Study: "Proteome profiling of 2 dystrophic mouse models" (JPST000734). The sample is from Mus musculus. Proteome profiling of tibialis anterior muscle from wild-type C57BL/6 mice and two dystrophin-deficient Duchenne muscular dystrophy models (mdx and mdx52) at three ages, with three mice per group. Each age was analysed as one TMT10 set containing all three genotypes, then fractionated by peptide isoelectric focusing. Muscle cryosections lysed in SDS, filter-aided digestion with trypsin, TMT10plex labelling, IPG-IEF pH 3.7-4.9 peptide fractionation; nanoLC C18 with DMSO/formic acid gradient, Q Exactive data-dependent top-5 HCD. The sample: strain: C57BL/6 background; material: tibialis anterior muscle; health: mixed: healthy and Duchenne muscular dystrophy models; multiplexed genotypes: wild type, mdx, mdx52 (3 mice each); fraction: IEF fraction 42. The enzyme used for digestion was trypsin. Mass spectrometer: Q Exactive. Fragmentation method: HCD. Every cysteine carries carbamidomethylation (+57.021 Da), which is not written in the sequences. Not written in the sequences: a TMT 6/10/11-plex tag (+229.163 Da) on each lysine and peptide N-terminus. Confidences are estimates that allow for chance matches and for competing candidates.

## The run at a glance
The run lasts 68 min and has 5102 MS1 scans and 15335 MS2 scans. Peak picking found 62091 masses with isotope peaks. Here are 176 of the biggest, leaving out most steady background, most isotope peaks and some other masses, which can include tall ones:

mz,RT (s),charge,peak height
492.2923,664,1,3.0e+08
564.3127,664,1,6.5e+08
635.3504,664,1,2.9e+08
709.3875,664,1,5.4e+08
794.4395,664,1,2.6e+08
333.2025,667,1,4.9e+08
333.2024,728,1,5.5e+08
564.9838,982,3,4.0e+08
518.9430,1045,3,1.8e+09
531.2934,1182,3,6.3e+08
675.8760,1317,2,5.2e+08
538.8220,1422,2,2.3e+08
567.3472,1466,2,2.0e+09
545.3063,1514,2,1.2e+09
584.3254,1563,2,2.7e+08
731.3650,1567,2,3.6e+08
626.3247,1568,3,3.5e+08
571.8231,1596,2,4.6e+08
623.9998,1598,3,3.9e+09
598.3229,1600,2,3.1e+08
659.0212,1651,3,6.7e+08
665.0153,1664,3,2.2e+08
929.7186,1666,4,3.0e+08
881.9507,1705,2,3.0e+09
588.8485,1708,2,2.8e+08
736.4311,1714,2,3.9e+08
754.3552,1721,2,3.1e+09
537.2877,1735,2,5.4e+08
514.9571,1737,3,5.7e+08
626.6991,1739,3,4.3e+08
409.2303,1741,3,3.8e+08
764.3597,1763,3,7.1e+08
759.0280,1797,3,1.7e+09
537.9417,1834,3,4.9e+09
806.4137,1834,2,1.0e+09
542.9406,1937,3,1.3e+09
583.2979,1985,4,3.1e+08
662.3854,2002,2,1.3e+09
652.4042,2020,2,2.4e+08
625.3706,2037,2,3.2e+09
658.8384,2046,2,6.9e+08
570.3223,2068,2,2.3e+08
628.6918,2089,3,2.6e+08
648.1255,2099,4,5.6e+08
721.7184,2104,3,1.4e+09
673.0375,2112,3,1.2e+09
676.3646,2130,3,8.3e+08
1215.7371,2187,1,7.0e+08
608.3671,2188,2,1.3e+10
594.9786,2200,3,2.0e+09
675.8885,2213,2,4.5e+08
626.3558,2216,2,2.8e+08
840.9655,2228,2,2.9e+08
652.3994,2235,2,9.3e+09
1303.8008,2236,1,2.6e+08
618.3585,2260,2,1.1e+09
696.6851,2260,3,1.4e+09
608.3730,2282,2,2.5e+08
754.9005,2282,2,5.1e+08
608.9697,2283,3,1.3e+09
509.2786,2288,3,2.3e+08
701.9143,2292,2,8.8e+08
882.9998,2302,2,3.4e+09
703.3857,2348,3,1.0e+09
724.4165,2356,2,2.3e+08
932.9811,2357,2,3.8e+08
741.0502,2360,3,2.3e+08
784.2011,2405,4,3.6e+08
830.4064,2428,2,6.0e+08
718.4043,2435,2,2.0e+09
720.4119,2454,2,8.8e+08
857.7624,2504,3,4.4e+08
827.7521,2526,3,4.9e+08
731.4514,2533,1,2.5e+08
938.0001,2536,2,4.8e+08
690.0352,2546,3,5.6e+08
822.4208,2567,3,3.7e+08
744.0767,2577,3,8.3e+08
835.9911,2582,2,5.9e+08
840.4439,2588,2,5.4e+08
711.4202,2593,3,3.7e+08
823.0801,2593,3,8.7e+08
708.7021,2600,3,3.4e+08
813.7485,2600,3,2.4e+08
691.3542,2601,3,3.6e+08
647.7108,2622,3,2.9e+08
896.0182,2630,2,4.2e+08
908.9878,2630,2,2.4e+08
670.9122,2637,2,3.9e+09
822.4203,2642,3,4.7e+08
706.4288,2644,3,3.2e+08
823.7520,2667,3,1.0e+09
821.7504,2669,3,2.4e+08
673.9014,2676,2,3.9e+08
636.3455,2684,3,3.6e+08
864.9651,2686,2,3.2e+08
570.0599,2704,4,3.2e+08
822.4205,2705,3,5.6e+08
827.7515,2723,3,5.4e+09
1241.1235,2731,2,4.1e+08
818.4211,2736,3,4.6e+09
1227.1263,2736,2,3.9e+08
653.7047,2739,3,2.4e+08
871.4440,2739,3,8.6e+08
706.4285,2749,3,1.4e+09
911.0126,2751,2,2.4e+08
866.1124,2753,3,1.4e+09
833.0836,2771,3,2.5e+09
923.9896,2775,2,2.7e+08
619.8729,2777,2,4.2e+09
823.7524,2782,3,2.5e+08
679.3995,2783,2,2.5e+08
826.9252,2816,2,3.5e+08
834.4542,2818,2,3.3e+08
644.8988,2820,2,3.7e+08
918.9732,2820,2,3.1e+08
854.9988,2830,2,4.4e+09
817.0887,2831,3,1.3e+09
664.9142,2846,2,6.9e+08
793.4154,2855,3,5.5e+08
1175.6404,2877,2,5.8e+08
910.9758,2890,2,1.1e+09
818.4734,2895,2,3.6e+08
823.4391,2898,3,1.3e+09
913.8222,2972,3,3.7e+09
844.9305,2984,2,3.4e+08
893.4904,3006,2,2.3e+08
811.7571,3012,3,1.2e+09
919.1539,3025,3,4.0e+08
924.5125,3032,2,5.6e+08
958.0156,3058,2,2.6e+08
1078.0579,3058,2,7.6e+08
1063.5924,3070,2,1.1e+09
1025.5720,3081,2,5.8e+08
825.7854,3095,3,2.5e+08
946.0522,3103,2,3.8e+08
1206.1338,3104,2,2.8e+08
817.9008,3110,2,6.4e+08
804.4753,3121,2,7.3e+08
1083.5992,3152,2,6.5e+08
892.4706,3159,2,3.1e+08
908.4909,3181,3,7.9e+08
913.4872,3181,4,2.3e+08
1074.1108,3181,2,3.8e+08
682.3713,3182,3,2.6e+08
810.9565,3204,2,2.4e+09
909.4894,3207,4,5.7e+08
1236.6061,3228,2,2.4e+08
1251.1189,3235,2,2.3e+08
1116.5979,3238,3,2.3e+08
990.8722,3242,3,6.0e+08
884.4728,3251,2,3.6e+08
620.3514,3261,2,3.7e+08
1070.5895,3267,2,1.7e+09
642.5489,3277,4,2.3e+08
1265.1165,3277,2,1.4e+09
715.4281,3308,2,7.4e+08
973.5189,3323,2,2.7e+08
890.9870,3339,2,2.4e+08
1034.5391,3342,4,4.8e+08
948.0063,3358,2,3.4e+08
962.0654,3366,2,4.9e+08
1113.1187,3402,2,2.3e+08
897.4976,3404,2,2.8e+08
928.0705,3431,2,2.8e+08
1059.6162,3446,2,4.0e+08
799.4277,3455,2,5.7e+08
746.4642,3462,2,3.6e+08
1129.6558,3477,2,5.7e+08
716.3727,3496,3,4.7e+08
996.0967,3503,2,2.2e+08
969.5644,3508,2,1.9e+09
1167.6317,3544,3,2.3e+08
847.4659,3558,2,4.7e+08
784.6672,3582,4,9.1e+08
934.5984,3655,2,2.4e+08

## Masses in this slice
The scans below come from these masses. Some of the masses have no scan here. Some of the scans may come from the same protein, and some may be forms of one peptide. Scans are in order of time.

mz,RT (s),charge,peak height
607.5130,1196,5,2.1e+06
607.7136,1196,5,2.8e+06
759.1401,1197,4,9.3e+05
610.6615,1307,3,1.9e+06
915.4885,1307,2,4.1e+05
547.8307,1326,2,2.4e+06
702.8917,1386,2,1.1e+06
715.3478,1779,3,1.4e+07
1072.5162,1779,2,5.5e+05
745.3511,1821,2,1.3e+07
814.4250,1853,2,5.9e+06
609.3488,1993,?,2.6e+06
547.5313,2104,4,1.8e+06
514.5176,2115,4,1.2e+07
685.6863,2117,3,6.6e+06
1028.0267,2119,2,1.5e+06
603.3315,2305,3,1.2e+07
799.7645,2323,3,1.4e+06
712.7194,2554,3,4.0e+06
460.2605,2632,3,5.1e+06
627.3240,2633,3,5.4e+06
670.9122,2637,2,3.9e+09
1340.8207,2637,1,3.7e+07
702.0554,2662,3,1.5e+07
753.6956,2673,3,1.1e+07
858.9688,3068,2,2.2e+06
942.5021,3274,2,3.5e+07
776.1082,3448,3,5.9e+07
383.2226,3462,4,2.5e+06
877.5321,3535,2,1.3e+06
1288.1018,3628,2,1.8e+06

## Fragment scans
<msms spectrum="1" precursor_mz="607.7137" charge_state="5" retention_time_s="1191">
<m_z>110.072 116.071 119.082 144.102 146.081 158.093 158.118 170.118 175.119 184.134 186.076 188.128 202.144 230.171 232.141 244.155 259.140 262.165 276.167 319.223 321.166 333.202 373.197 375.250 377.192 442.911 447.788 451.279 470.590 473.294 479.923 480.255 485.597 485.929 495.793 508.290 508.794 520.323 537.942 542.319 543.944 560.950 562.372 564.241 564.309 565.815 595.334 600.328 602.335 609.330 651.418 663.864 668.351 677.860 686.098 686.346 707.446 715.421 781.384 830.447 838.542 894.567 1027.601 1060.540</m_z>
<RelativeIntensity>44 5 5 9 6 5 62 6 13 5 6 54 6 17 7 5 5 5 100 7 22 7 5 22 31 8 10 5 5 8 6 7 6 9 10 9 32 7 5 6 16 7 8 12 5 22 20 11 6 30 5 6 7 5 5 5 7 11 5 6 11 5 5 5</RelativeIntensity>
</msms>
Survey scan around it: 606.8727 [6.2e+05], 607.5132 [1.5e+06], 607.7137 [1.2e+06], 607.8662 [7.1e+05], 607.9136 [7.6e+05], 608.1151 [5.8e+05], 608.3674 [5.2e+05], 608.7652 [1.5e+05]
Peak annotations: 175.119 -> y1 +R, 276.167 -> y2 +T, 495.793 -> y6++, 668.351 -> y9++ +TED, 451.279 -> b4++, 508.794 -> b5++ +D, 565.815 -> b6++ +N, 609.330 -> b7++ +S, 677.860 -> b8++ +H, 485.929 -> b9+++ +T, 158.093 -> y1-NH3, 259.140 -> y2-NH3, 781.384 -> y11-NH3++, 600.328 -> b7-H2O++, 602.335 -> internal EKD, 715.421 -> internal DLEK, 110.072 -> immonium H, 230.171 -> intact tag
Ranking: {"KQGEDNSHTQDTEDLEKDTR via the M+1 peak": "very high"}

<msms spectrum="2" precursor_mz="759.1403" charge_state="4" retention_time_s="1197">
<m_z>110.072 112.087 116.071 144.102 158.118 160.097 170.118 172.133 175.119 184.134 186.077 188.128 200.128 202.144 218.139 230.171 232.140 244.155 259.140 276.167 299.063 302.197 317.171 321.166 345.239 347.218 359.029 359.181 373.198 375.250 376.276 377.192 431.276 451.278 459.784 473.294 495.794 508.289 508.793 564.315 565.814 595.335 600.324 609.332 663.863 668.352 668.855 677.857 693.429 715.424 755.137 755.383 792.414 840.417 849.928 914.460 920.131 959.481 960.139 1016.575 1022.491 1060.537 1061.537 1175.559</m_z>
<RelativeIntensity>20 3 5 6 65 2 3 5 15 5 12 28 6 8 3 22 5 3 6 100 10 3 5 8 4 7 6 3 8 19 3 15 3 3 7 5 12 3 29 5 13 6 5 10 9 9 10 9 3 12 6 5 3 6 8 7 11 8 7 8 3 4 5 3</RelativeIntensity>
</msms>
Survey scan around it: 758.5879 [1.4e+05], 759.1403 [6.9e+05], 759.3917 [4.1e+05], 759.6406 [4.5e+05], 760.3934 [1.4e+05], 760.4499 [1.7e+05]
Peak annotations: 175.119 -> y1 +R, 276.167 -> y2 +T, 495.794 -> y6++, 668.352 -> y9++ +TED, 840.417 -> y12++ +TQD, 451.278 -> b4++, 1016.575 -> b5 +D, 508.793 -> b5++, 565.814 -> b6++ +N, 609.332 -> b7++ +S, 677.857 -> b8++ +H, 792.414 -> b10++ +TQ, 849.928 -> b11++ +D, 1022.491 -> b14++ +TED, 920.131 -> b18+++, 259.140 -> y2-NH3, 600.324 -> b7-H2O++, 668.855 -> b8-H2O++, 473.294 -> internal KD, 715.424 -> internal DLEK, 110.072 -> immonium H, 112.087 -> immonium R-NH3, 230.171 -> intact tag
Ranking: {"KQGEDNSHTQDTEDLEKDTR": "very high"}

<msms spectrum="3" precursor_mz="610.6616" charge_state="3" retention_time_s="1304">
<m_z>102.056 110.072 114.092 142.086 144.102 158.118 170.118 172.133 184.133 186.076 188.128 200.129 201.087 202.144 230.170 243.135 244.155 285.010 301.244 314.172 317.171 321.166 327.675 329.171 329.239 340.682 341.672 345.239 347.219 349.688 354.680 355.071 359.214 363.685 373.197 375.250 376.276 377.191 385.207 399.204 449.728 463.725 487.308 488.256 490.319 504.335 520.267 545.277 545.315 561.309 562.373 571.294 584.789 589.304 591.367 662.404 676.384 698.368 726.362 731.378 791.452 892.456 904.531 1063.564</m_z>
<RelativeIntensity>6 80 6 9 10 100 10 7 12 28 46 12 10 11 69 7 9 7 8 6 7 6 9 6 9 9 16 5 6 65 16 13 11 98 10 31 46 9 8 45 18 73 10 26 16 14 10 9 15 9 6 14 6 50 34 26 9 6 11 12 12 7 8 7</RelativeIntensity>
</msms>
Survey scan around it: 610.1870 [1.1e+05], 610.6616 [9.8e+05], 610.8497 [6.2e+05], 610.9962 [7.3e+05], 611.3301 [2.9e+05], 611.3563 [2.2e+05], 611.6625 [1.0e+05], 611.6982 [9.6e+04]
Peak annotations: 376.276 -> y1 +K, 504.335 -> y2 +Q, 591.367 -> y3 +S, 662.404 -> y4 +A, 791.452 -> y5 +E, 904.531 -> y6 +L, 359.214 -> b1 +E, 488.256 -> b2 +E, 589.304 -> b3 +T, 726.362 -> b4 +H, 363.685 -> b4++, 399.204 -> b5++ +A, 463.725 -> b6++ +E, 520.267 -> b7++ +L, 584.789 -> b8++ +E, 487.308 -> y2-NH3, 244.155 -> y2-NH3++, 571.294 -> b3-H2O, 354.680 -> b4-H2O++, 561.309 -> a3, 698.368 -> a4, 201.087 -> internal AE, 243.135 -> internal EL, 314.172 -> internal AEL, 102.056 -> immonium E, 110.072 -> immonium H, 230.170 -> intact tag
Ranking: {"EETHAELEASQK": "very high"}

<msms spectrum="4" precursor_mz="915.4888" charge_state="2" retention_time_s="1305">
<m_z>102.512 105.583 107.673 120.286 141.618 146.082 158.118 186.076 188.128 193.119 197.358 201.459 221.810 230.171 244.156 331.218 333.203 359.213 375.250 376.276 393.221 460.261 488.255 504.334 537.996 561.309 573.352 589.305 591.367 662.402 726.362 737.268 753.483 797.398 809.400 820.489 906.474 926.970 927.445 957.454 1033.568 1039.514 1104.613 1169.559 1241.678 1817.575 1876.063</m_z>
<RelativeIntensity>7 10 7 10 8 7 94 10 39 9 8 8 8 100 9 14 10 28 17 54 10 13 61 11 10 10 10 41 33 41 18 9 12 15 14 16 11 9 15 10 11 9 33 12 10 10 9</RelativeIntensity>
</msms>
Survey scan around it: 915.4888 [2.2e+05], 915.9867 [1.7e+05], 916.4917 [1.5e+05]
Same neutral mass as scan 3, in a different charge state and at about the same time. The peaks in common include that scan's b1, b2, b3, b4, y1, y2, y3 and y4.
Peak annotations: 376.276 -> y1 +K, 504.334 -> y2 +Q, 591.367 -> y3 +S, 662.402 -> y4 +A, 1033.568 -> y7 +ELE, 1104.613 -> y8 +A, 1241.678 -> y9 +H, 359.213 -> b1 +E, 488.255 -> b2 +E, 589.305 -> b3 +T, 726.362 -> b4 +H, 797.398 -> b5 +A, 573.352 -> y3-H2O, 331.218 -> a1, 460.261 -> a2, 561.309 -> a3, 906.474 -> parent-H2O++, 230.171 -> intact tag
Ranking: {"EETHAELEASQK": "very high"}

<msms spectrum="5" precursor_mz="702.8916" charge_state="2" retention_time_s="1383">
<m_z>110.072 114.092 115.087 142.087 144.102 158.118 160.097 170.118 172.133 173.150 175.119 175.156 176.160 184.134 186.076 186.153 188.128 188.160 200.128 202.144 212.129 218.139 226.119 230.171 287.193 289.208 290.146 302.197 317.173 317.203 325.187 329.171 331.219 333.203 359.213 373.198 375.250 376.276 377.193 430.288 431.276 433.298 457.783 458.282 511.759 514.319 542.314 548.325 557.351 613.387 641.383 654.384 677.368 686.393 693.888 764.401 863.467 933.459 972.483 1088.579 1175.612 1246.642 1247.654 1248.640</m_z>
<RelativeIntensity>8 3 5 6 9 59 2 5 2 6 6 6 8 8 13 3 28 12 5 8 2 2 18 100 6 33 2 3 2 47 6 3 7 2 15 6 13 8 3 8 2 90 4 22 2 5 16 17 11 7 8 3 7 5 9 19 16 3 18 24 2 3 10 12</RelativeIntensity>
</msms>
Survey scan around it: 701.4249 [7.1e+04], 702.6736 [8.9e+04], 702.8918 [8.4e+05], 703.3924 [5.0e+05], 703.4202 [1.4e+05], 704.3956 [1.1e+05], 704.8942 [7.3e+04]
Peak annotations: 376.276 -> y1 +K, 433.298 -> y2 +G, 548.325 -> y3 +D, 677.368 -> y4 +E, 764.401 -> y5 +S, 863.467 -> y6 +V, 1088.579 -> y8 +PQ, 317.203 -> b1 +S, 542.314 -> b3 +PQ, 641.383 -> b4 +V, 972.483 -> b7 +SED, 289.208 -> a1, 514.319 -> a3, 613.387 -> a4, 693.888 -> parent-H2O++, 325.187 -> internal PQV, 230.171 -> intact tag
Ranking: {"SPQVSEDGK": "very high"}

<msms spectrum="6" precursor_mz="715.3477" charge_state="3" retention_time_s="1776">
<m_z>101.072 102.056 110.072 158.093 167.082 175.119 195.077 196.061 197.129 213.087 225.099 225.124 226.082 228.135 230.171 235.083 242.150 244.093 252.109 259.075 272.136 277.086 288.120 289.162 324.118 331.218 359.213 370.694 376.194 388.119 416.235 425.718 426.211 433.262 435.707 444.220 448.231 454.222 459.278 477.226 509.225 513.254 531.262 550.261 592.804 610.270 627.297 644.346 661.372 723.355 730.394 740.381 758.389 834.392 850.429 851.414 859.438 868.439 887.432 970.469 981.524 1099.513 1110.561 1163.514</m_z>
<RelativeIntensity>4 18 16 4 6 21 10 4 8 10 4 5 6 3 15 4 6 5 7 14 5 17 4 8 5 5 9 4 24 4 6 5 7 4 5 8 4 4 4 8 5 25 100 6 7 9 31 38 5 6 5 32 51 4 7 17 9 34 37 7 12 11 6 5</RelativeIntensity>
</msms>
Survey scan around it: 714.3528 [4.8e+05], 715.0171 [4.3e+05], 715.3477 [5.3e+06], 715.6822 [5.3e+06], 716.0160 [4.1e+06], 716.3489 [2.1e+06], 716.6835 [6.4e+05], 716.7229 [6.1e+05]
Peak annotations: 175.119 -> y1 +R, 289.162 -> y2 +N, 376.194 -> y3 +S, 513.254 -> y4 +H, 627.297 -> y5 +N, 740.381 -> y6 +L, 370.694 -> y6++, 868.439 -> y7 +Q, 981.524 -> y8 +I, 1110.561 -> y9 +E, 359.213 -> b1 +E, 416.235 -> b2 +G, 531.262 -> b3 +D, 644.346 -> b4 +L, 758.389 -> b5 +N, 887.432 -> b6 +E, 1163.514 -> b8 +M[Oxidation]E, 158.093 -> y1-NH3, 272.136 -> y2-NH3, 610.270 -> y5-NH3, 723.355 -> y6-NH3, 850.429 -> y7-H2O, 851.414 -> y7-NH3, 425.718 -> y7-H2O++, 426.211 -> y7-NH3++, 970.469 -> b7-CH4SO, 1099.513 -> b8-CH4SO, 331.218 -> a1, 730.394 -> a5, 859.438 -> a6, 225.099 -> internal HS, 226.082 -> internal NE-H2O, 228.135 -> internal LN, 242.150 -> internal IQ, 244.093 -> internal NE, 252.109 -> internal NH, 259.075 -> internal EM[Oxidation]-H2O, 277.086 -> internal EM[Oxidation], 101.072 -> immonium Q, 102.056 -> immonium E, 110.072 -> immonium H, 230.171 -> intact tag
Ranking: {"EGDLNEM[Oxidation]EIQLNHSNR": "very high"}

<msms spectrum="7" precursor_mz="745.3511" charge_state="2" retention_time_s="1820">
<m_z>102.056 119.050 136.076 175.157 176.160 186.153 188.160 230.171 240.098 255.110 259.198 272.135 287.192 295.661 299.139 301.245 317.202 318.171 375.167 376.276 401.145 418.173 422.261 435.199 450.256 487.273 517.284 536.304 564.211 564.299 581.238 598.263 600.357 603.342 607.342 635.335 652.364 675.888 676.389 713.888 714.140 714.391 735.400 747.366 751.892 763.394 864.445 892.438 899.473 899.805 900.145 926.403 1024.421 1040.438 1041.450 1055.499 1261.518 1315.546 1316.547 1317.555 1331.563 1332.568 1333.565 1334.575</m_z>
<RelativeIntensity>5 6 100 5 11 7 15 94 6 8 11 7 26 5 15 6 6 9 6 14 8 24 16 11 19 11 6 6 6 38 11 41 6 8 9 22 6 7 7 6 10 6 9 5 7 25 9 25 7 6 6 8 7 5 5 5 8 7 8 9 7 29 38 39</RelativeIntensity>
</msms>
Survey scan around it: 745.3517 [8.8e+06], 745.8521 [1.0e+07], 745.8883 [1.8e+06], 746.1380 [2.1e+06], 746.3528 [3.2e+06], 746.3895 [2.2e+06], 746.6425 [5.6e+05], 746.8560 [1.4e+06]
Peak annotations: 272.135 -> y2 +D[Dehydrated]R, 435.199 -> y3 +Y, 598.263 -> y4 +Y, 926.403 -> y7 +AQE, 1040.438 -> y8 +N, 287.192 -> b1 +G, 450.256 -> b2 +Y, 564.299 -> b3 +N, 635.335 -> b4 +A, 763.394 -> b5 +Q, 892.438 -> b6 +E, 1055.499 -> b7 +Y, 255.110 -> y2-NH3, 418.173 -> y3-NH3, 581.238 -> y4-NH3, 259.198 -> a1, 422.261 -> a2, 536.304 -> a3, 607.342 -> a4, 735.400 -> a5, 864.445 -> a6, 102.056 -> immonium E, 136.076 -> immonium Y, 230.171 -> intact tag, 1041.450 -> y8 isotope
Ranking: {"GYNAQEYYD[Dehydrated]R": "high"}

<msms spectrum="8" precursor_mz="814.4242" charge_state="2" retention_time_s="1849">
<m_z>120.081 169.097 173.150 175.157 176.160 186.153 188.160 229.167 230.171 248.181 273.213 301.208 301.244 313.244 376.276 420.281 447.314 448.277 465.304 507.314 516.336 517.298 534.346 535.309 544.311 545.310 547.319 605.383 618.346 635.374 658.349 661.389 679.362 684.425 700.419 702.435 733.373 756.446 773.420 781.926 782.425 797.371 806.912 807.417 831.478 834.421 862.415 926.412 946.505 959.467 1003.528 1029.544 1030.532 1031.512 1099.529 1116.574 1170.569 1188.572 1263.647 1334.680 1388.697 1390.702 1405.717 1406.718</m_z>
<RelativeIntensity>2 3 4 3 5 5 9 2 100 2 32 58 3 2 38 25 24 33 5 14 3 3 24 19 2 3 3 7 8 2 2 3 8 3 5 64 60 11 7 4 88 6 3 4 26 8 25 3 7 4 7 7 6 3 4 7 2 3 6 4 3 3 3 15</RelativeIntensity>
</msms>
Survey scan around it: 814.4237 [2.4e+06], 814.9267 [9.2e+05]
Peak annotations: 376.276 -> y1 +K, 447.314 -> y2 +A, 534.346 -> y3 +S, 605.383 -> y4 +A, 702.435 -> y5 +P, 831.478 -> y6 +E, 946.505 -> y7 +D, 301.208 -> b1 +A, 448.277 -> b2 +F, 535.309 -> b3 +S, 797.371 -> b5 +M[Oxidation]D, 926.412 -> b6 +E, 516.336 -> y3-H2O, 684.425 -> y5-H2O, 1029.544 -> y8-CH4SO, 1116.574 -> y9-CH4SO, 1263.647 -> y10-CH4SO, 517.298 -> b3-H2O, 618.346 -> b4-CH4SO, 733.373 -> b5-CH4SO, 862.415 -> b6-CH4SO, 959.467 -> b7-CH4SO, 1188.572 -> b10-CH4SO, 273.213 -> a1, 420.281 -> a2, 507.314 -> a3, 782.425 -> parent-CH4SO++, 169.097 -> internal PA, 120.081 -> immonium F, 230.171 -> intact tag
Ranking: {"AFSM[Oxidation]DEPASAK": "very high"}

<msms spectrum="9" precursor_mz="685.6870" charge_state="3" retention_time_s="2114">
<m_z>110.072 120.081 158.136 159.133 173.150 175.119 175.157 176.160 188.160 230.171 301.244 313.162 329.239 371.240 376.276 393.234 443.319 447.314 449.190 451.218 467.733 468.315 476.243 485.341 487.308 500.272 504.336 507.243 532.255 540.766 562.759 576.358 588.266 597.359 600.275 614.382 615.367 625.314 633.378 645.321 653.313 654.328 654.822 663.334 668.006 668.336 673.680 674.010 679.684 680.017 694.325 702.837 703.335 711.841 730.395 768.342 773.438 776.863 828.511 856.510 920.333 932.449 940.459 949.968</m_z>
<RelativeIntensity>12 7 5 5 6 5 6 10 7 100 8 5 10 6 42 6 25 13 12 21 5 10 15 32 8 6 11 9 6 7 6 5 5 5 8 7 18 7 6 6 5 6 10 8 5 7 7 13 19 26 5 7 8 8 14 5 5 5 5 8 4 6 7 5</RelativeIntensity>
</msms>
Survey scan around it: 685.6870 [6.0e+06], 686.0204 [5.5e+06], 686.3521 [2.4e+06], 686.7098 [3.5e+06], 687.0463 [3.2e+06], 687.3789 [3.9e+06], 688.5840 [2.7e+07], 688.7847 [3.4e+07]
Peak annotations: 376.276 -> y1 +K, 504.336 -> y2 +Q, 633.378 -> y3 +E, 507.243 -> y6++ +VE[Cation:Ca]N, 600.275 -> y8++ +GE, 329.239 -> b1 +V, 485.341 -> b2 +R, 614.382 -> b3 +E, 856.510 -> b5 +LE, 654.822 -> b9++, 711.841 -> b10++ +N, 487.308 -> y2-NH3, 615.367 -> y3-H2O, 730.395 -> y4-NH3, 562.759 -> y7-H2O++, 468.315 -> b2-NH3, 597.359 -> b3-NH3, 702.837 -> b10-H2O++, 703.335 -> b10-NH3++, 301.244 -> a1, 828.511 -> a5, 679.684 -> parent-H2O+++, 680.017 -> parent-NH3+++, 230.171 -> intact tag
Ranking: {"VRELEGEVENEQK and a calcium ion in place of two protons (+37.947 Da), position not fixed by the fragments": "high"}

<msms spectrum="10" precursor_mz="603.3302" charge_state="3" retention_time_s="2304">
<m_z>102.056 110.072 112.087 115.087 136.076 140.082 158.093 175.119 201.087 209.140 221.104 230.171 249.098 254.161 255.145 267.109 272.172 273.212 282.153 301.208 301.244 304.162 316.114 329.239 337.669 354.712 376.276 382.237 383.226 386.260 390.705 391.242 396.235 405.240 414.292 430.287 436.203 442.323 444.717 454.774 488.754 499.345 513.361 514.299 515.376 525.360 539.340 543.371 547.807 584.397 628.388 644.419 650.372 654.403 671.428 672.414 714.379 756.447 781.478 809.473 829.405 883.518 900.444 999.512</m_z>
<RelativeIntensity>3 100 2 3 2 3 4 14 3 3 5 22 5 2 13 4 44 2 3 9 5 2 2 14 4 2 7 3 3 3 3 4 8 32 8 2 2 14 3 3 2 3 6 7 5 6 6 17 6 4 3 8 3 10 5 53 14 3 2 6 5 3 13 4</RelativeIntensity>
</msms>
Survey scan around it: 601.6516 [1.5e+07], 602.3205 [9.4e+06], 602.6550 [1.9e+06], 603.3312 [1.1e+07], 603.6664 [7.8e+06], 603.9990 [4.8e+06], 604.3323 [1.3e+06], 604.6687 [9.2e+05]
Peak annotations: 175.119 -> y1 +R, 272.172 -> y2 +P, 514.299 -> y4 +LE, 714.379 -> y6 +AE, 829.405 -> y7 +D, 900.444 -> y8 +A, 999.512 -> y9 +V, 329.239 -> b1 +V, 442.323 -> b2 +L, 543.371 -> b3 +T, 672.414 -> b4 +E, 809.473 -> b5 +H, 405.240 -> b5++, 454.774 -> b6++ +V, 547.807 -> b8++ +AD, 158.093 -> y1-NH3, 254.161 -> y2-H2O, 255.145 -> y2-NH3, 525.360 -> b3-H2O, 654.403 -> b4-H2O, 396.235 -> b5-H2O++, 301.244 -> a1, 515.376 -> a3, 644.419 -> a4, 781.478 -> a5, 201.087 -> internal AE, 249.098 -> internal EH-H2O, 267.109 -> internal EH, 316.114 -> internal DAE, 102.056 -> immonium E, 110.072 -> immonium H, 112.087 -> immonium R-NH3, 230.171 -> intact tag
Ranking: {"VLTEHVADAELEPR": "very high"}

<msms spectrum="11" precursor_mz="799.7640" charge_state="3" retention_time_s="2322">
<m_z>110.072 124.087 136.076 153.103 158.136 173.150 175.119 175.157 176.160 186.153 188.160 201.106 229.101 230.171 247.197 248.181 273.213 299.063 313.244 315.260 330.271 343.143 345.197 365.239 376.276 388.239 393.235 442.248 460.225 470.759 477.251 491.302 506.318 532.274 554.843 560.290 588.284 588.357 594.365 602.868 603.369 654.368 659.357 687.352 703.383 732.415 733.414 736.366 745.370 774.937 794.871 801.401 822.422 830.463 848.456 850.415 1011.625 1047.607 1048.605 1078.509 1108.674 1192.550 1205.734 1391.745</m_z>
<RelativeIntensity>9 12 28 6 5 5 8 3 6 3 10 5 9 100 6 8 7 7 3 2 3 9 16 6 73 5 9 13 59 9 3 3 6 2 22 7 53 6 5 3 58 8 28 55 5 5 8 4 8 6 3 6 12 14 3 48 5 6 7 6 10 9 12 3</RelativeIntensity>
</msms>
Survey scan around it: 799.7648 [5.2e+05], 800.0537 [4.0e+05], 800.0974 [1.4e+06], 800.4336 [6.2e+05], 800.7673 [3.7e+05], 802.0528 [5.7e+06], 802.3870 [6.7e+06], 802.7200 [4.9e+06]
Peak annotations: 376.276 -> y1 +K, 491.302 -> y2 +D, 654.368 -> y3 +Y, 1011.625 -> y4 +K, 506.318 -> y4++, 1108.674 -> y5 +P, 554.843 -> y5++, 1205.734 -> y6 +P, 603.369 -> y6++, 345.197 -> b1 +D, 460.225 -> b2 +D, 588.284 -> b3 +Q, 687.352 -> b4 +V, 850.415 -> b5 +Y, 1078.509 -> b7 +PM, 1192.550 -> b8 +N, 594.365 -> y6-H2O++, 560.290 -> a3, 659.357 -> a4, 822.422 -> a5, 201.106 -> internal PM-CO, 229.101 -> internal PM, 343.143 -> internal PMN, 733.414 -> internal PKYD, 830.463 -> internal PPKYD, 136.076 -> immonium Y, 230.171 -> intact tag
Ranking: {"DDQVYPMNPPKYDK": "very high"}

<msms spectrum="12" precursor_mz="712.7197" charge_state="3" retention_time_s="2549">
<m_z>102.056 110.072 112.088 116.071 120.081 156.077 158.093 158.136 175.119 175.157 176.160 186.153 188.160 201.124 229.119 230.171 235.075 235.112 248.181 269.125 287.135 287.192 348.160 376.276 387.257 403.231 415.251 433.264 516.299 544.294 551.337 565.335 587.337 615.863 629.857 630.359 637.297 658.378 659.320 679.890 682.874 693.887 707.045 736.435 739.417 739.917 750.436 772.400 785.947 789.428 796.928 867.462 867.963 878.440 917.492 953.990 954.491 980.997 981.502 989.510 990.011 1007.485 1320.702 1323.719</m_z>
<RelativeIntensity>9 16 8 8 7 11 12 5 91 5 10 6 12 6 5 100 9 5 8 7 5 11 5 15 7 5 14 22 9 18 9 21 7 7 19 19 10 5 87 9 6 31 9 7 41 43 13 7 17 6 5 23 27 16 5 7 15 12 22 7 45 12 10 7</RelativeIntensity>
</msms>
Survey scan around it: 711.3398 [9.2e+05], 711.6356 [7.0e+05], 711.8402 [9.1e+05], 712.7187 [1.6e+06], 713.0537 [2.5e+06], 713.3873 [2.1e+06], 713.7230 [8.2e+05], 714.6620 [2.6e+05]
Peak annotations: 175.119 -> y1 +R, 403.231 -> y3 +VE, 637.297 -> y5 +AM[Dioxidation], 878.440 -> y7 +QL, 1007.485 -> y8 +E, 682.874 -> y9++ +K, 739.417 -> y10++ +L, 796.928 -> y11++ +D, 287.192 -> b1 +G, 415.251 -> b2 +Q, 544.294 -> b3 +E, 659.320 -> b4 +D, 772.400 -> b5 +L, 565.335 -> b6++ +K, 629.857 -> b7++ +E, 693.887 -> b8++ +Q, 785.947 -> b10++ +LA, 867.462 -> b11++ +M[Dioxidation], 158.093 -> y1-NH3, 287.135 -> y2-NH3, 387.257 -> a2, 516.299 -> a3, 707.045 -> parent-NH3+++, 201.124 -> internal DL-CO, 229.119 -> internal DL, 235.075 -> internal AM[Dioxidation], 348.160 -> internal LAM[Dioxidation], 102.056 -> immonium E, 112.088 -> immonium R-NH3, 230.171 -> intact tag, 630.359 -> b7++ isotope, 739.917 -> y10++ isotope, 867.963 -> b11++ isotope
Ranking: {"GQEDLKEQLAM[Dioxidation]VER": "high"}

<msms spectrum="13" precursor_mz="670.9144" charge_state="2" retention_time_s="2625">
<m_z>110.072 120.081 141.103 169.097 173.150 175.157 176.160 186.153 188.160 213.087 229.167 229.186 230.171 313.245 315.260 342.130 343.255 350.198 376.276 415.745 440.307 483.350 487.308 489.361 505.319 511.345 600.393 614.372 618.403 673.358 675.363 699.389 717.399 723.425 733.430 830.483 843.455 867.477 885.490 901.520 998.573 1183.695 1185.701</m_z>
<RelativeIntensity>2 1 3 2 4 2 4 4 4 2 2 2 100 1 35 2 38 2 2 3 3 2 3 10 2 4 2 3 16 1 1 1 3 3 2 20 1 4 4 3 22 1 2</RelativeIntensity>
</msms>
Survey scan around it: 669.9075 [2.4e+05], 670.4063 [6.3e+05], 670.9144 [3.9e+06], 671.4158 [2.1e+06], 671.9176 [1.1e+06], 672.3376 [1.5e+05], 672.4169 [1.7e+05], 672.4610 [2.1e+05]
Peak annotations: 489.361 -> y2 +KI, 618.403 -> y3 +E, 733.430 -> y4 +D, 830.483 -> y5 +P, 415.745 -> y5++, 901.520 -> y6 +A, 998.573 -> y7 +P, 343.255 -> b1 +L, 440.307 -> b2 +P, 511.345 -> b3 +A, 723.425 -> b5 +PD, 600.393 -> y3-H2O, 315.260 -> a1, 483.350 -> a3, 141.103 -> internal PA-CO, 169.097 -> internal PA, 213.087 -> internal PD, 342.130 -> internal PDE, 487.308 -> internal EK, 699.389 -> internal PDEK, 867.477 -> internal PAPDEK, 230.171 -> intact tag
Ranking: {"LPAPDEKI": "very high"}

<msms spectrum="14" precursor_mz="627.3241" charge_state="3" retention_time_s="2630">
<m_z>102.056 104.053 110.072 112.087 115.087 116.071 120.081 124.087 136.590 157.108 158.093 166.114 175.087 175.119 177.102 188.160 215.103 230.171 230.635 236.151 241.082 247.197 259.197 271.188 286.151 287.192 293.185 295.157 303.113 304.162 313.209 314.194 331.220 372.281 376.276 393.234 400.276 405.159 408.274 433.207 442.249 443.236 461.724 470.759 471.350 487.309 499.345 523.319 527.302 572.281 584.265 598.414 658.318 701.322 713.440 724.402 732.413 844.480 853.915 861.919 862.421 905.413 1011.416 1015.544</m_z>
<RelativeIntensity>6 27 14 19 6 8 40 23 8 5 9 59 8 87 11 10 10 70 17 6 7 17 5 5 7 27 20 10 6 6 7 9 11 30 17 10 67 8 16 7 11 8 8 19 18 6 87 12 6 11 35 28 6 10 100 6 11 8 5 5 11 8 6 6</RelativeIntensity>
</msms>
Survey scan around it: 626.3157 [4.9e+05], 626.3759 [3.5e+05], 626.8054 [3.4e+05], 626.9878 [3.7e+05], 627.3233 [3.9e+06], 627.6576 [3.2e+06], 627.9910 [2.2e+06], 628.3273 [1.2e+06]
Peak annotations: 175.119 -> y1 +R, 331.220 -> y2 +R, 166.114 -> y2++, 230.635 -> y3++ +E, 295.157 -> y4++ +E, 461.724 -> y7++ +GFE, 584.265 -> y9++ +MN, 287.192 -> b1 +G, 400.276 -> b2 +L, 499.345 -> b3 +V, 598.414 -> b4 +V, 713.440 -> b5 +D, 844.480 -> b6 +M, 1015.544 -> b8 +NG, 157.108 -> y1-H2O, 158.093 -> y1-NH3, 313.209 -> y2-H2O, 314.194 -> y2-NH3, 442.249 -> y3-H2O, 443.236 -> y3-NH3, 572.281 -> y4-NH3, 286.151 -> y4-H2O++, 701.322 -> y5-NH3, 905.413 -> y7-NH3, 259.197 -> a1, 372.281 -> a2, 471.350 -> a3, 215.103 -> internal VD, 303.113 -> internal MNG, 102.056 -> immonium E, 104.053 -> immonium M, 112.087 -> immonium R-NH3, 120.081 -> immonium F, 230.171 -> intact tag
Ranking: {"GLVVDMNGFEEERR": "very high"}

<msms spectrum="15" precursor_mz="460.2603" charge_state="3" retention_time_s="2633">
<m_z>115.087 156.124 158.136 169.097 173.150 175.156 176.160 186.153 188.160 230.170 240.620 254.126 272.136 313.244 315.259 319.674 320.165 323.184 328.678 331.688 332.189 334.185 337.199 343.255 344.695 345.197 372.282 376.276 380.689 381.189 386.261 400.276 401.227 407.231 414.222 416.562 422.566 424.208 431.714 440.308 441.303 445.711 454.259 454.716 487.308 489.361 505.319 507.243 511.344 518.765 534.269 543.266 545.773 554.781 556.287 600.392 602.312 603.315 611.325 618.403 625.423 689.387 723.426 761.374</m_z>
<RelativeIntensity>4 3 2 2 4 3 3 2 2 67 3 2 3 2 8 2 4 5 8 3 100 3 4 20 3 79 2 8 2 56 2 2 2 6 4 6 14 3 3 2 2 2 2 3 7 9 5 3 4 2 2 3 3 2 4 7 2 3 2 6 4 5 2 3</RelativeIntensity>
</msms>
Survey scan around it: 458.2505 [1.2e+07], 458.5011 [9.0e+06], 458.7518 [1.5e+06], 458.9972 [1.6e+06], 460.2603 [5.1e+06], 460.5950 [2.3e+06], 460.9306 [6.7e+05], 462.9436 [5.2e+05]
Peak annotations: 489.361 -> y2 +KI, 618.403 -> y3 +E, 518.765 -> y7++, 343.255 -> b1 +L, 440.308 -> b2 +P, 511.344 -> b3 +A, 761.374 -> b5 +PD[Cation:Ca], 600.392 -> y3-H2O, 315.259 -> a1, 454.259 -> parent-H2O+++, 230.170 -> intact tag
Ranking: {"LPAPDEKI and a calcium ion in place of two protons (+37.947 Da), position not fixed by the fragments": "low"}

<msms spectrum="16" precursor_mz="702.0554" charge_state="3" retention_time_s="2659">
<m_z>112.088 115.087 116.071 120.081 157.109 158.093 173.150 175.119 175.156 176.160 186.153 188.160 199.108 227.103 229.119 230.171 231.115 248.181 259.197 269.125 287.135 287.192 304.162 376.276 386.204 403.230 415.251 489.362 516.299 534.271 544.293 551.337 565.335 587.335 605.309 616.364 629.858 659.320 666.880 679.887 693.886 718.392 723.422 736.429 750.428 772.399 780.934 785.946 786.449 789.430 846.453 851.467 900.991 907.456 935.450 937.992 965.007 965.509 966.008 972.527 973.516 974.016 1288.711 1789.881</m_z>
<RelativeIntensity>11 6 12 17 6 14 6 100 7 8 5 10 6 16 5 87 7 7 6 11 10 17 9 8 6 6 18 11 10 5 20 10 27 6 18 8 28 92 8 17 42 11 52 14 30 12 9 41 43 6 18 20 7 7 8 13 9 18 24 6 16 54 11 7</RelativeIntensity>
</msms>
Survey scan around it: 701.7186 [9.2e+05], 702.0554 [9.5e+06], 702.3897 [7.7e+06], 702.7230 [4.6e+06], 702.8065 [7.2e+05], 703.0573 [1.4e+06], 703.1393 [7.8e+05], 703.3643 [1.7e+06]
Compared with scan 12, the neutral mass is about 31.99 Da lighter. Recurring here: that scan's b4, b5, b6++, b7++, b8++, b10++, y1 and y3. Moved by the same mass, divided by the ion's charge: that scan's b11++ to 851.467, y5 to 605.309, y7 to 846.453, y9++ to 666.880, y10++ to 723.422.
Peak annotations: 175.119 -> y1 +R, 304.162 -> y2 +E, 403.230 -> y3 +V, 534.271 -> y4 +M, 605.309 -> y5 +A, 718.392 -> y6 +L, 846.453 -> y7 +Q, 666.880 -> y9++ +KE, 723.422 -> y10++ +L, 780.934 -> y11++ +D, 287.192 -> b1 +G, 415.251 -> b2 +Q, 544.293 -> b3 +E, 659.320 -> b4 +D, 772.399 -> b5 +L, 565.335 -> b6++ +K, 629.858 -> b7++ +E, 693.886 -> b8++ +Q, 750.428 -> b9++ +L, 785.946 -> b10++ +A, 851.467 -> b11++ +M, 157.109 -> y1-H2O, 158.093 -> y1-NH3, 287.135 -> y2-NH3, 386.204 -> y3-NH3, 259.197 -> a1, 516.299 -> a3, 229.119 -> internal DL, 231.115 -> internal MV, 112.088 -> immonium R-NH3, 230.171 -> intact tag, 786.449 -> b10++ isotope
Ranking: {"GQEDLKEQLAMVER": "very high"}

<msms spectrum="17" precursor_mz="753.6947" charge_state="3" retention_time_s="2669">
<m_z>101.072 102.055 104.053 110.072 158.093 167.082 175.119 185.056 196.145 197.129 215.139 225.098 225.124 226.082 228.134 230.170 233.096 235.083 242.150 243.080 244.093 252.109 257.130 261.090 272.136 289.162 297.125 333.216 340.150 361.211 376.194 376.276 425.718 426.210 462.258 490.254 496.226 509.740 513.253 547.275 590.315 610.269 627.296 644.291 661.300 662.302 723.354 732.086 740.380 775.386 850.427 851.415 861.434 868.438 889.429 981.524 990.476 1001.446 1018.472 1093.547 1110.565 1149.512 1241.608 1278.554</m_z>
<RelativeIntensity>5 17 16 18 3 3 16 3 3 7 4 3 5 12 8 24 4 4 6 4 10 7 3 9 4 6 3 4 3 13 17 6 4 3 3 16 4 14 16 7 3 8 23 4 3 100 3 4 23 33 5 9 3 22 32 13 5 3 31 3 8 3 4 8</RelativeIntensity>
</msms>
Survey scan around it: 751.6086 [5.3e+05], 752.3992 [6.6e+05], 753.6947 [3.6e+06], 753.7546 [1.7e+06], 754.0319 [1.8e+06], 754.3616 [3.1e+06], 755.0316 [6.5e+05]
Compared with scan 6, this peptide measures about 115.04 Da heavier. The peaks in common include that scan's y2, y3, y4, y5, y6, y7, y8 and y9. Moved by the same mass: that scan's b8 to 1278.554 (b9 here).
Peak annotations: 175.119 -> y1 +R, 289.162 -> y2 +N, 376.194 -> y3 +S, 513.253 -> y4 +H, 257.130 -> y4++, 627.296 -> y5 +N, 740.380 -> y6 +L, 868.438 -> y7 +Q, 981.524 -> y8 +I, 1110.565 -> y9 +E, 1241.608 -> y10 +M, 361.211 -> b1 +M, 490.254 -> b2 +E, 547.275 -> b3 +G, 662.302 -> b4 +D, 775.386 -> b5 +L, 889.429 -> b6 +N, 1018.472 -> b7 +E, 1149.512 -> b8 +M, 1278.554 -> b9 +E, 158.093 -> y1-NH3, 272.136 -> y2-NH3, 496.226 -> y4-NH3, 610.269 -> y5-NH3, 723.354 -> y6-NH3, 850.427 -> y7-H2O, 851.415 -> y7-NH3, 425.718 -> y7-H2O++, 426.210 -> y7-NH3++, 1093.547 -> y9-NH3, 644.291 -> b4-H2O, 1001.446 -> b7-NH3, 333.216 -> a1, 462.258 -> a2, 861.434 -> a6, 990.476 -> a7, 225.098 -> internal HS, 226.082 -> internal NE-H2O, 228.134 -> internal LN, 233.096 -> internal EM-CO, 242.150 -> internal IQ, 243.080 -> internal EM-H2O, 244.093 -> internal NE, 252.109 -> internal NH, 261.090 -> internal EM, 101.072 -> immonium Q, 102.055 -> immonium E, 104.053 -> immonium M, 110.072 -> immonium H, 230.170 -> intact tag
Ranking: {"MEGDLNEMEIQLNHSNR": "very high"}

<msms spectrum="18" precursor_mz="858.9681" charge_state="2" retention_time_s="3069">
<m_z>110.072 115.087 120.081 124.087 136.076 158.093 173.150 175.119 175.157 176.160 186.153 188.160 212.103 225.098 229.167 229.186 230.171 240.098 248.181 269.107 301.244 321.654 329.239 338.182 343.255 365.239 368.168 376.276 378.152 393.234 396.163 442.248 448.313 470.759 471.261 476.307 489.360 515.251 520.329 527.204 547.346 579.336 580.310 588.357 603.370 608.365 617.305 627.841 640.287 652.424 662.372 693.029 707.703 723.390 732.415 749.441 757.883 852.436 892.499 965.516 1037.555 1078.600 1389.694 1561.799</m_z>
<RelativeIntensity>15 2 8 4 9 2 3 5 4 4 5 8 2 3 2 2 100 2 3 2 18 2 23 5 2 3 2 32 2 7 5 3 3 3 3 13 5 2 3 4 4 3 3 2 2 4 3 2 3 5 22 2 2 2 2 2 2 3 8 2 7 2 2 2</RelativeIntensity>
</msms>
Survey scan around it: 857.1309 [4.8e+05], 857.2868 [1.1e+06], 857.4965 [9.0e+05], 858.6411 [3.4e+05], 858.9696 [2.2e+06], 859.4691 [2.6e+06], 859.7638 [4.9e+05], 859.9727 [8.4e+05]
Peak annotations: 376.276 -> y1 +K, 489.360 -> y2 +I, 652.424 -> y3 +Y, 892.499 -> y5 +E[Dehydrated]E, 329.239 -> b1 +V, 476.307 -> b2 +F, 547.346 -> b3 +A, 662.372 -> b4 +D, 1037.555 -> y6-H2O, 301.244 -> a1, 448.313 -> a2, 120.081 -> immonium F, 136.076 -> immonium Y, 230.171 -> intact tag
Ranking: {"VFADYE[Dehydrated]EYIK": "low", "VFADYEE[Dehydrated]YIK": "low"}
Too few site-determining ions to place the modification firmly.

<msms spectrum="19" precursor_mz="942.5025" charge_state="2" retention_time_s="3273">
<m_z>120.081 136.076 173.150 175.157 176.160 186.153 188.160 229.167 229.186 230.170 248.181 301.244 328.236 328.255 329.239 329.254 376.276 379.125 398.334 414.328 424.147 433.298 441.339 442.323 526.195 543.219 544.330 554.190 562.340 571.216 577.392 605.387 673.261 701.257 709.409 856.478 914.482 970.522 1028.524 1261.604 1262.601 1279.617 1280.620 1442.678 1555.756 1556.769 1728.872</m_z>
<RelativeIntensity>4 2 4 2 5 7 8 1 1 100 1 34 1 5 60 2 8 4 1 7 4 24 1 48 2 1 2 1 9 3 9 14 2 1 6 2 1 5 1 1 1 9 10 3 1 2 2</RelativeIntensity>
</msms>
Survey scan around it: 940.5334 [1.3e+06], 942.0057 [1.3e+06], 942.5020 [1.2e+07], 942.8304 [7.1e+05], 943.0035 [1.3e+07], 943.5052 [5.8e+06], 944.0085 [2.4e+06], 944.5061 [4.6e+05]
Peak annotations: 376.276 -> y1 +K, 433.298 -> y2 +G, 562.340 -> y3 +E, 709.409 -> y4 +F, 856.478 -> y5 +F, 970.522 -> y6 +N, 1279.617 -> y9 +PN[Ammonia-loss]D, 1442.678 -> y10 +Y, 1555.756 -> y11 +L, 329.239 -> b1 +V, 442.323 -> b2 +L, 605.387 -> b3 +Y, 914.482 -> b6 +PN[Ammonia-loss]D, 1028.524 -> b7 +N, 544.330 -> y3-H2O, 1261.604 -> y9-H2O, 1262.601 -> y9-NH3, 301.244 -> a1, 414.328 -> a2, 577.392 -> a3, 424.147 -> internal PN[Ammonia-loss]DN, 571.216 -> internal PN[Ammonia-loss]DNF, 120.081 -> immonium F, 136.076 -> immonium Y, 230.170 -> intact tag, 1280.620 -> y9 isotope, 1556.769 -> y11 isotope
Ranking: {"VLYPN[Ammonia-loss]DNFFEGK": "moderate"}

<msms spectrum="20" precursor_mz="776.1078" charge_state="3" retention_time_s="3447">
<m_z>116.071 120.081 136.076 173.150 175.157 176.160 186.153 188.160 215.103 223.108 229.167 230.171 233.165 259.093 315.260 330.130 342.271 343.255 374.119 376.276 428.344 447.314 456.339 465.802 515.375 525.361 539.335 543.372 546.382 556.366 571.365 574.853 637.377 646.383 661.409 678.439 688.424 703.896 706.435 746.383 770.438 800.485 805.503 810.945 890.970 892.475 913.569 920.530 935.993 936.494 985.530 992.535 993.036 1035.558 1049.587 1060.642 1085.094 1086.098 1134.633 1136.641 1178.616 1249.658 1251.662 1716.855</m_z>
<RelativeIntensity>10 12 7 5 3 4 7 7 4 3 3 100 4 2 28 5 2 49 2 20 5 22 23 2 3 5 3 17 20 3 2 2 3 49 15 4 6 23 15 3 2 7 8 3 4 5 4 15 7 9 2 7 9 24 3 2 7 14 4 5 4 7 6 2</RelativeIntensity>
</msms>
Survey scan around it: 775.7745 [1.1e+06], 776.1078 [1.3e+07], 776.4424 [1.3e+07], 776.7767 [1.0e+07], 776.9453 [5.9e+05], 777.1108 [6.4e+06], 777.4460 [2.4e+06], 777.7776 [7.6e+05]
Peak annotations: 376.276 -> y1 +K, 447.314 -> y2 +A, 546.382 -> y3 +V, 661.409 -> y4 +D, 465.802 -> y6++ +IR, 539.335 -> y7++ +F, 574.853 -> y8++ +A, 646.383 -> y9++ +E[Methyl], 703.896 -> y10++ +D, 810.945 -> y12++ +VD, 892.475 -> y13++ +Y, 935.993 -> y14++ +S, 992.535 -> y15++ +L, 343.255 -> b1 +L, 456.339 -> b2 +L, 543.372 -> b3 +S, 706.435 -> b4 +Y, 805.503 -> b5 +V, 920.530 -> b6 +D, 1035.558 -> b7 +D, 1178.616 -> b8 +E[Methyl], 1249.658 -> b9 +A, 890.970 -> b13++, 800.485 -> y5-NH3, 913.569 -> y6-NH3, 1060.642 -> y7-NH3, 637.377 -> y9-H2O++, 525.361 -> b3-H2O, 688.424 -> b4-H2O, 315.260 -> a1, 428.344 -> a2, 515.375 -> a3, 678.439 -> a4, 770.438 -> parent-NH3+++, 215.103 -> internal VD, 259.093 -> internal DE[Methyl], 330.130 -> internal VDD, 374.119 -> internal DDE[Methyl], 120.081 -> immonium F, 136.076 -> immonium Y, 230.171 -> intact tag, 936.494 -> y14++ isotope, 993.036 -> y15++ isotope
Ranking: {"LLSYVDDE[Methyl]AFIRDVAK": "high"}

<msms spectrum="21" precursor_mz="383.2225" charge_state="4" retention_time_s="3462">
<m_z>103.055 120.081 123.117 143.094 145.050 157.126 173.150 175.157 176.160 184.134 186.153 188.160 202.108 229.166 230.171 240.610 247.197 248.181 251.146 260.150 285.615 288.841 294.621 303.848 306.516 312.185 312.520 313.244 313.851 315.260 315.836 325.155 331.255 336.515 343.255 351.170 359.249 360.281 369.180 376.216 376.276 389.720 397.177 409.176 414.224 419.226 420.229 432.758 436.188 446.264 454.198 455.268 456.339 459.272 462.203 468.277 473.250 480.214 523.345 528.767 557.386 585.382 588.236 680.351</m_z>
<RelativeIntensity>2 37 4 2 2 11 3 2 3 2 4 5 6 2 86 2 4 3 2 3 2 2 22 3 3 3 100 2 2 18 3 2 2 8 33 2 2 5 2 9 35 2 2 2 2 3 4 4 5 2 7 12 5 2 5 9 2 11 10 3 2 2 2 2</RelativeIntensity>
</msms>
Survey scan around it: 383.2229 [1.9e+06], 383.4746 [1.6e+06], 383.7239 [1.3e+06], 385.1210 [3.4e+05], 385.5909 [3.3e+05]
Peak annotations: -
Ranking: no peptide assigned

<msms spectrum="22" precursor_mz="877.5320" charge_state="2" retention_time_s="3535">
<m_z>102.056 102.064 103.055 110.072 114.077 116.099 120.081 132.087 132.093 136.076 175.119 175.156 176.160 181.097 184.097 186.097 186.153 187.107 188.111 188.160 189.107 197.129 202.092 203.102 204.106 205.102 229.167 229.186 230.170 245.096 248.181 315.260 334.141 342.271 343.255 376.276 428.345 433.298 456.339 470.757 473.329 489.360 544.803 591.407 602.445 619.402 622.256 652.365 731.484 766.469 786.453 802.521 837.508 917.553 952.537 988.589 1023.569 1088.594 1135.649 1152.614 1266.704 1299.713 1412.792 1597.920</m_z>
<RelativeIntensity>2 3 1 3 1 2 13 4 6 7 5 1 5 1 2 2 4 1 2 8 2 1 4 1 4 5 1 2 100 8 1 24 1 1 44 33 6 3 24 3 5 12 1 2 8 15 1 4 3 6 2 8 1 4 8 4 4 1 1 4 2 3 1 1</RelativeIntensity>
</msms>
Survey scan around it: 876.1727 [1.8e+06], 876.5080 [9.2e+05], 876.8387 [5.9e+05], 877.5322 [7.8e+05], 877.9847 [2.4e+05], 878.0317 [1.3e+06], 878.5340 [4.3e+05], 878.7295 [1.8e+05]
Peak annotations: 376.276 -> y1 +K, 489.360 -> y2 +L, 602.445 -> y3 +L, 731.484 -> y4 +E, 802.521 -> y5 +A, 917.553 -> y6 +D, 988.589 -> y7 +A, 1135.649 -> y8 +F, 343.255 -> b1 +I, 456.339 -> b2 +I, 619.402 -> b3 +Y, 766.469 -> b4 +F, 837.508 -> b5 +A, 952.537 -> b6 +D, 1023.569 -> b7 +A, 1152.614 -> b8 +E, 315.260 -> a1, 428.345 -> a2, 591.407 -> a3, 334.141 -> internal FAD, 102.056 -> immonium E, 120.081 -> immonium F, 136.076 -> immonium Y, 230.170 -> intact tag
Ranking: {"IIYFADAELLK": "very high"}

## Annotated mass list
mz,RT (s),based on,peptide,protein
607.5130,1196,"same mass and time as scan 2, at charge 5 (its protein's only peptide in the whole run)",KQGEDNSHTQDTEDLEKDTR,Mtdh (rests on one peptide)
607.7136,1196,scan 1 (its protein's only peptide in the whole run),KQGEDNSHTQDTEDLEKDTR via the M+1 peak,Mtdh (rests on one peptide)
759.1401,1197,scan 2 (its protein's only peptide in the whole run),KQGEDNSHTQDTEDLEKDTR,Mtdh (rests on one peptide)
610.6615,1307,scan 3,EETHAELEASQK,Myh1 (or a close relative)
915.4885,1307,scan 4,EETHAELEASQK,Myh1 (or a close relative)
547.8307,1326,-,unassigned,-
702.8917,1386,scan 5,SPQVSEDGK,Pdlim3
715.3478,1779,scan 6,EGDLNEM[Oxidation]EIQLNHSNR,Myh1 (or a close relative)
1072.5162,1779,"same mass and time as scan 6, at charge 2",EGDLNEM[Oxidation]EIQLNHSNR,Myh1 (or a close relative)
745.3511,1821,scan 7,GYNAQEYYD[Dehydrated]R,Pygm
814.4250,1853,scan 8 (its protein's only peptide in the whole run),AFSM[Oxidation]DEPASAK,Gprc5c (rests on one peptide)
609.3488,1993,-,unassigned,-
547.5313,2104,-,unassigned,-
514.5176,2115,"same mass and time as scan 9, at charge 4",VRELEGEVENEQK with a calcium ion in place of two protons (+37.947 Da) (unlocalised),Myh1 (or a close relative)
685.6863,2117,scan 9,VRELEGEVENEQK + a calcium ion in place of two protons (+37.947 Da) (site open),Myh1 (or a close relative)
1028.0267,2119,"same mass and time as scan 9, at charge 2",VRELEGEVENEQK with a calcium ion in place of two protons (+37.947 Da); the site is not settled,Myh1 (or a close relative)
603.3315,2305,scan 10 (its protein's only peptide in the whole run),VLTEHVADAELEPR,Dnph1 (rests on one peptide)
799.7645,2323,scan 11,DDQVYPMNPPKYDK,Myh1
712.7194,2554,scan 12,GQEDLKEQLAM[Dioxidation]VER,Myh1 (or a close relative)
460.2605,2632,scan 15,LPAPDEKI with a calcium ion in place of two protons (+37.947 Da) (unlocalised) (only a guess),"Pygm, if the peptide is right"
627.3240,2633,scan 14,GLVVDMNGFEEERR,Aars1
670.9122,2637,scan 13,LPAPDEKI,Pygm
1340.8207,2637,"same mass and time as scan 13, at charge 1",LPAPDEKI,Pygm
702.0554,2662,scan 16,GQEDLKEQLAMVER,Myh1 (or a close relative)
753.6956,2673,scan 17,MEGDLNEMEIQLNHSNR,Myh1 (or a close relative)
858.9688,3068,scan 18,VFADYE[Dehydrated]EYIK (site uncertain),Pygm
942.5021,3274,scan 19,VLYPN[Ammonia-loss]DNFFEGK (uncertain),"Pygm (or a close relative), if the peptide is right"
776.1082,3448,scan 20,LLSYVDDE[Methyl]AFIRDVAK,Pygm
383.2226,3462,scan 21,unassigned,-
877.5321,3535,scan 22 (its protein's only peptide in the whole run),IIYFADAELLK,Trip12 (rests on one peptide)
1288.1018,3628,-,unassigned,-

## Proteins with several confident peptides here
- Scans 3, 4, 6, 9, 11, 12, 16 and 17: 6 peptides of Myosin-1 (Myh1, Q5SX40). These scans cover residues 74-87, 1468-1479, 1625-1641, 1670-1683 and 1826-1838 of its 1942 residues. 5 of the peptides could also come from a close relative.
- Scans 7, 13, 18 and 20: 4 peptides of Glycogen phosphorylase, muscle form (Pygm, Q9WUB3). These scans cover residues 522-537, 726-735, 774-783 and 835-842 of its 842 residues. Scans 15 and 19 may belong here too.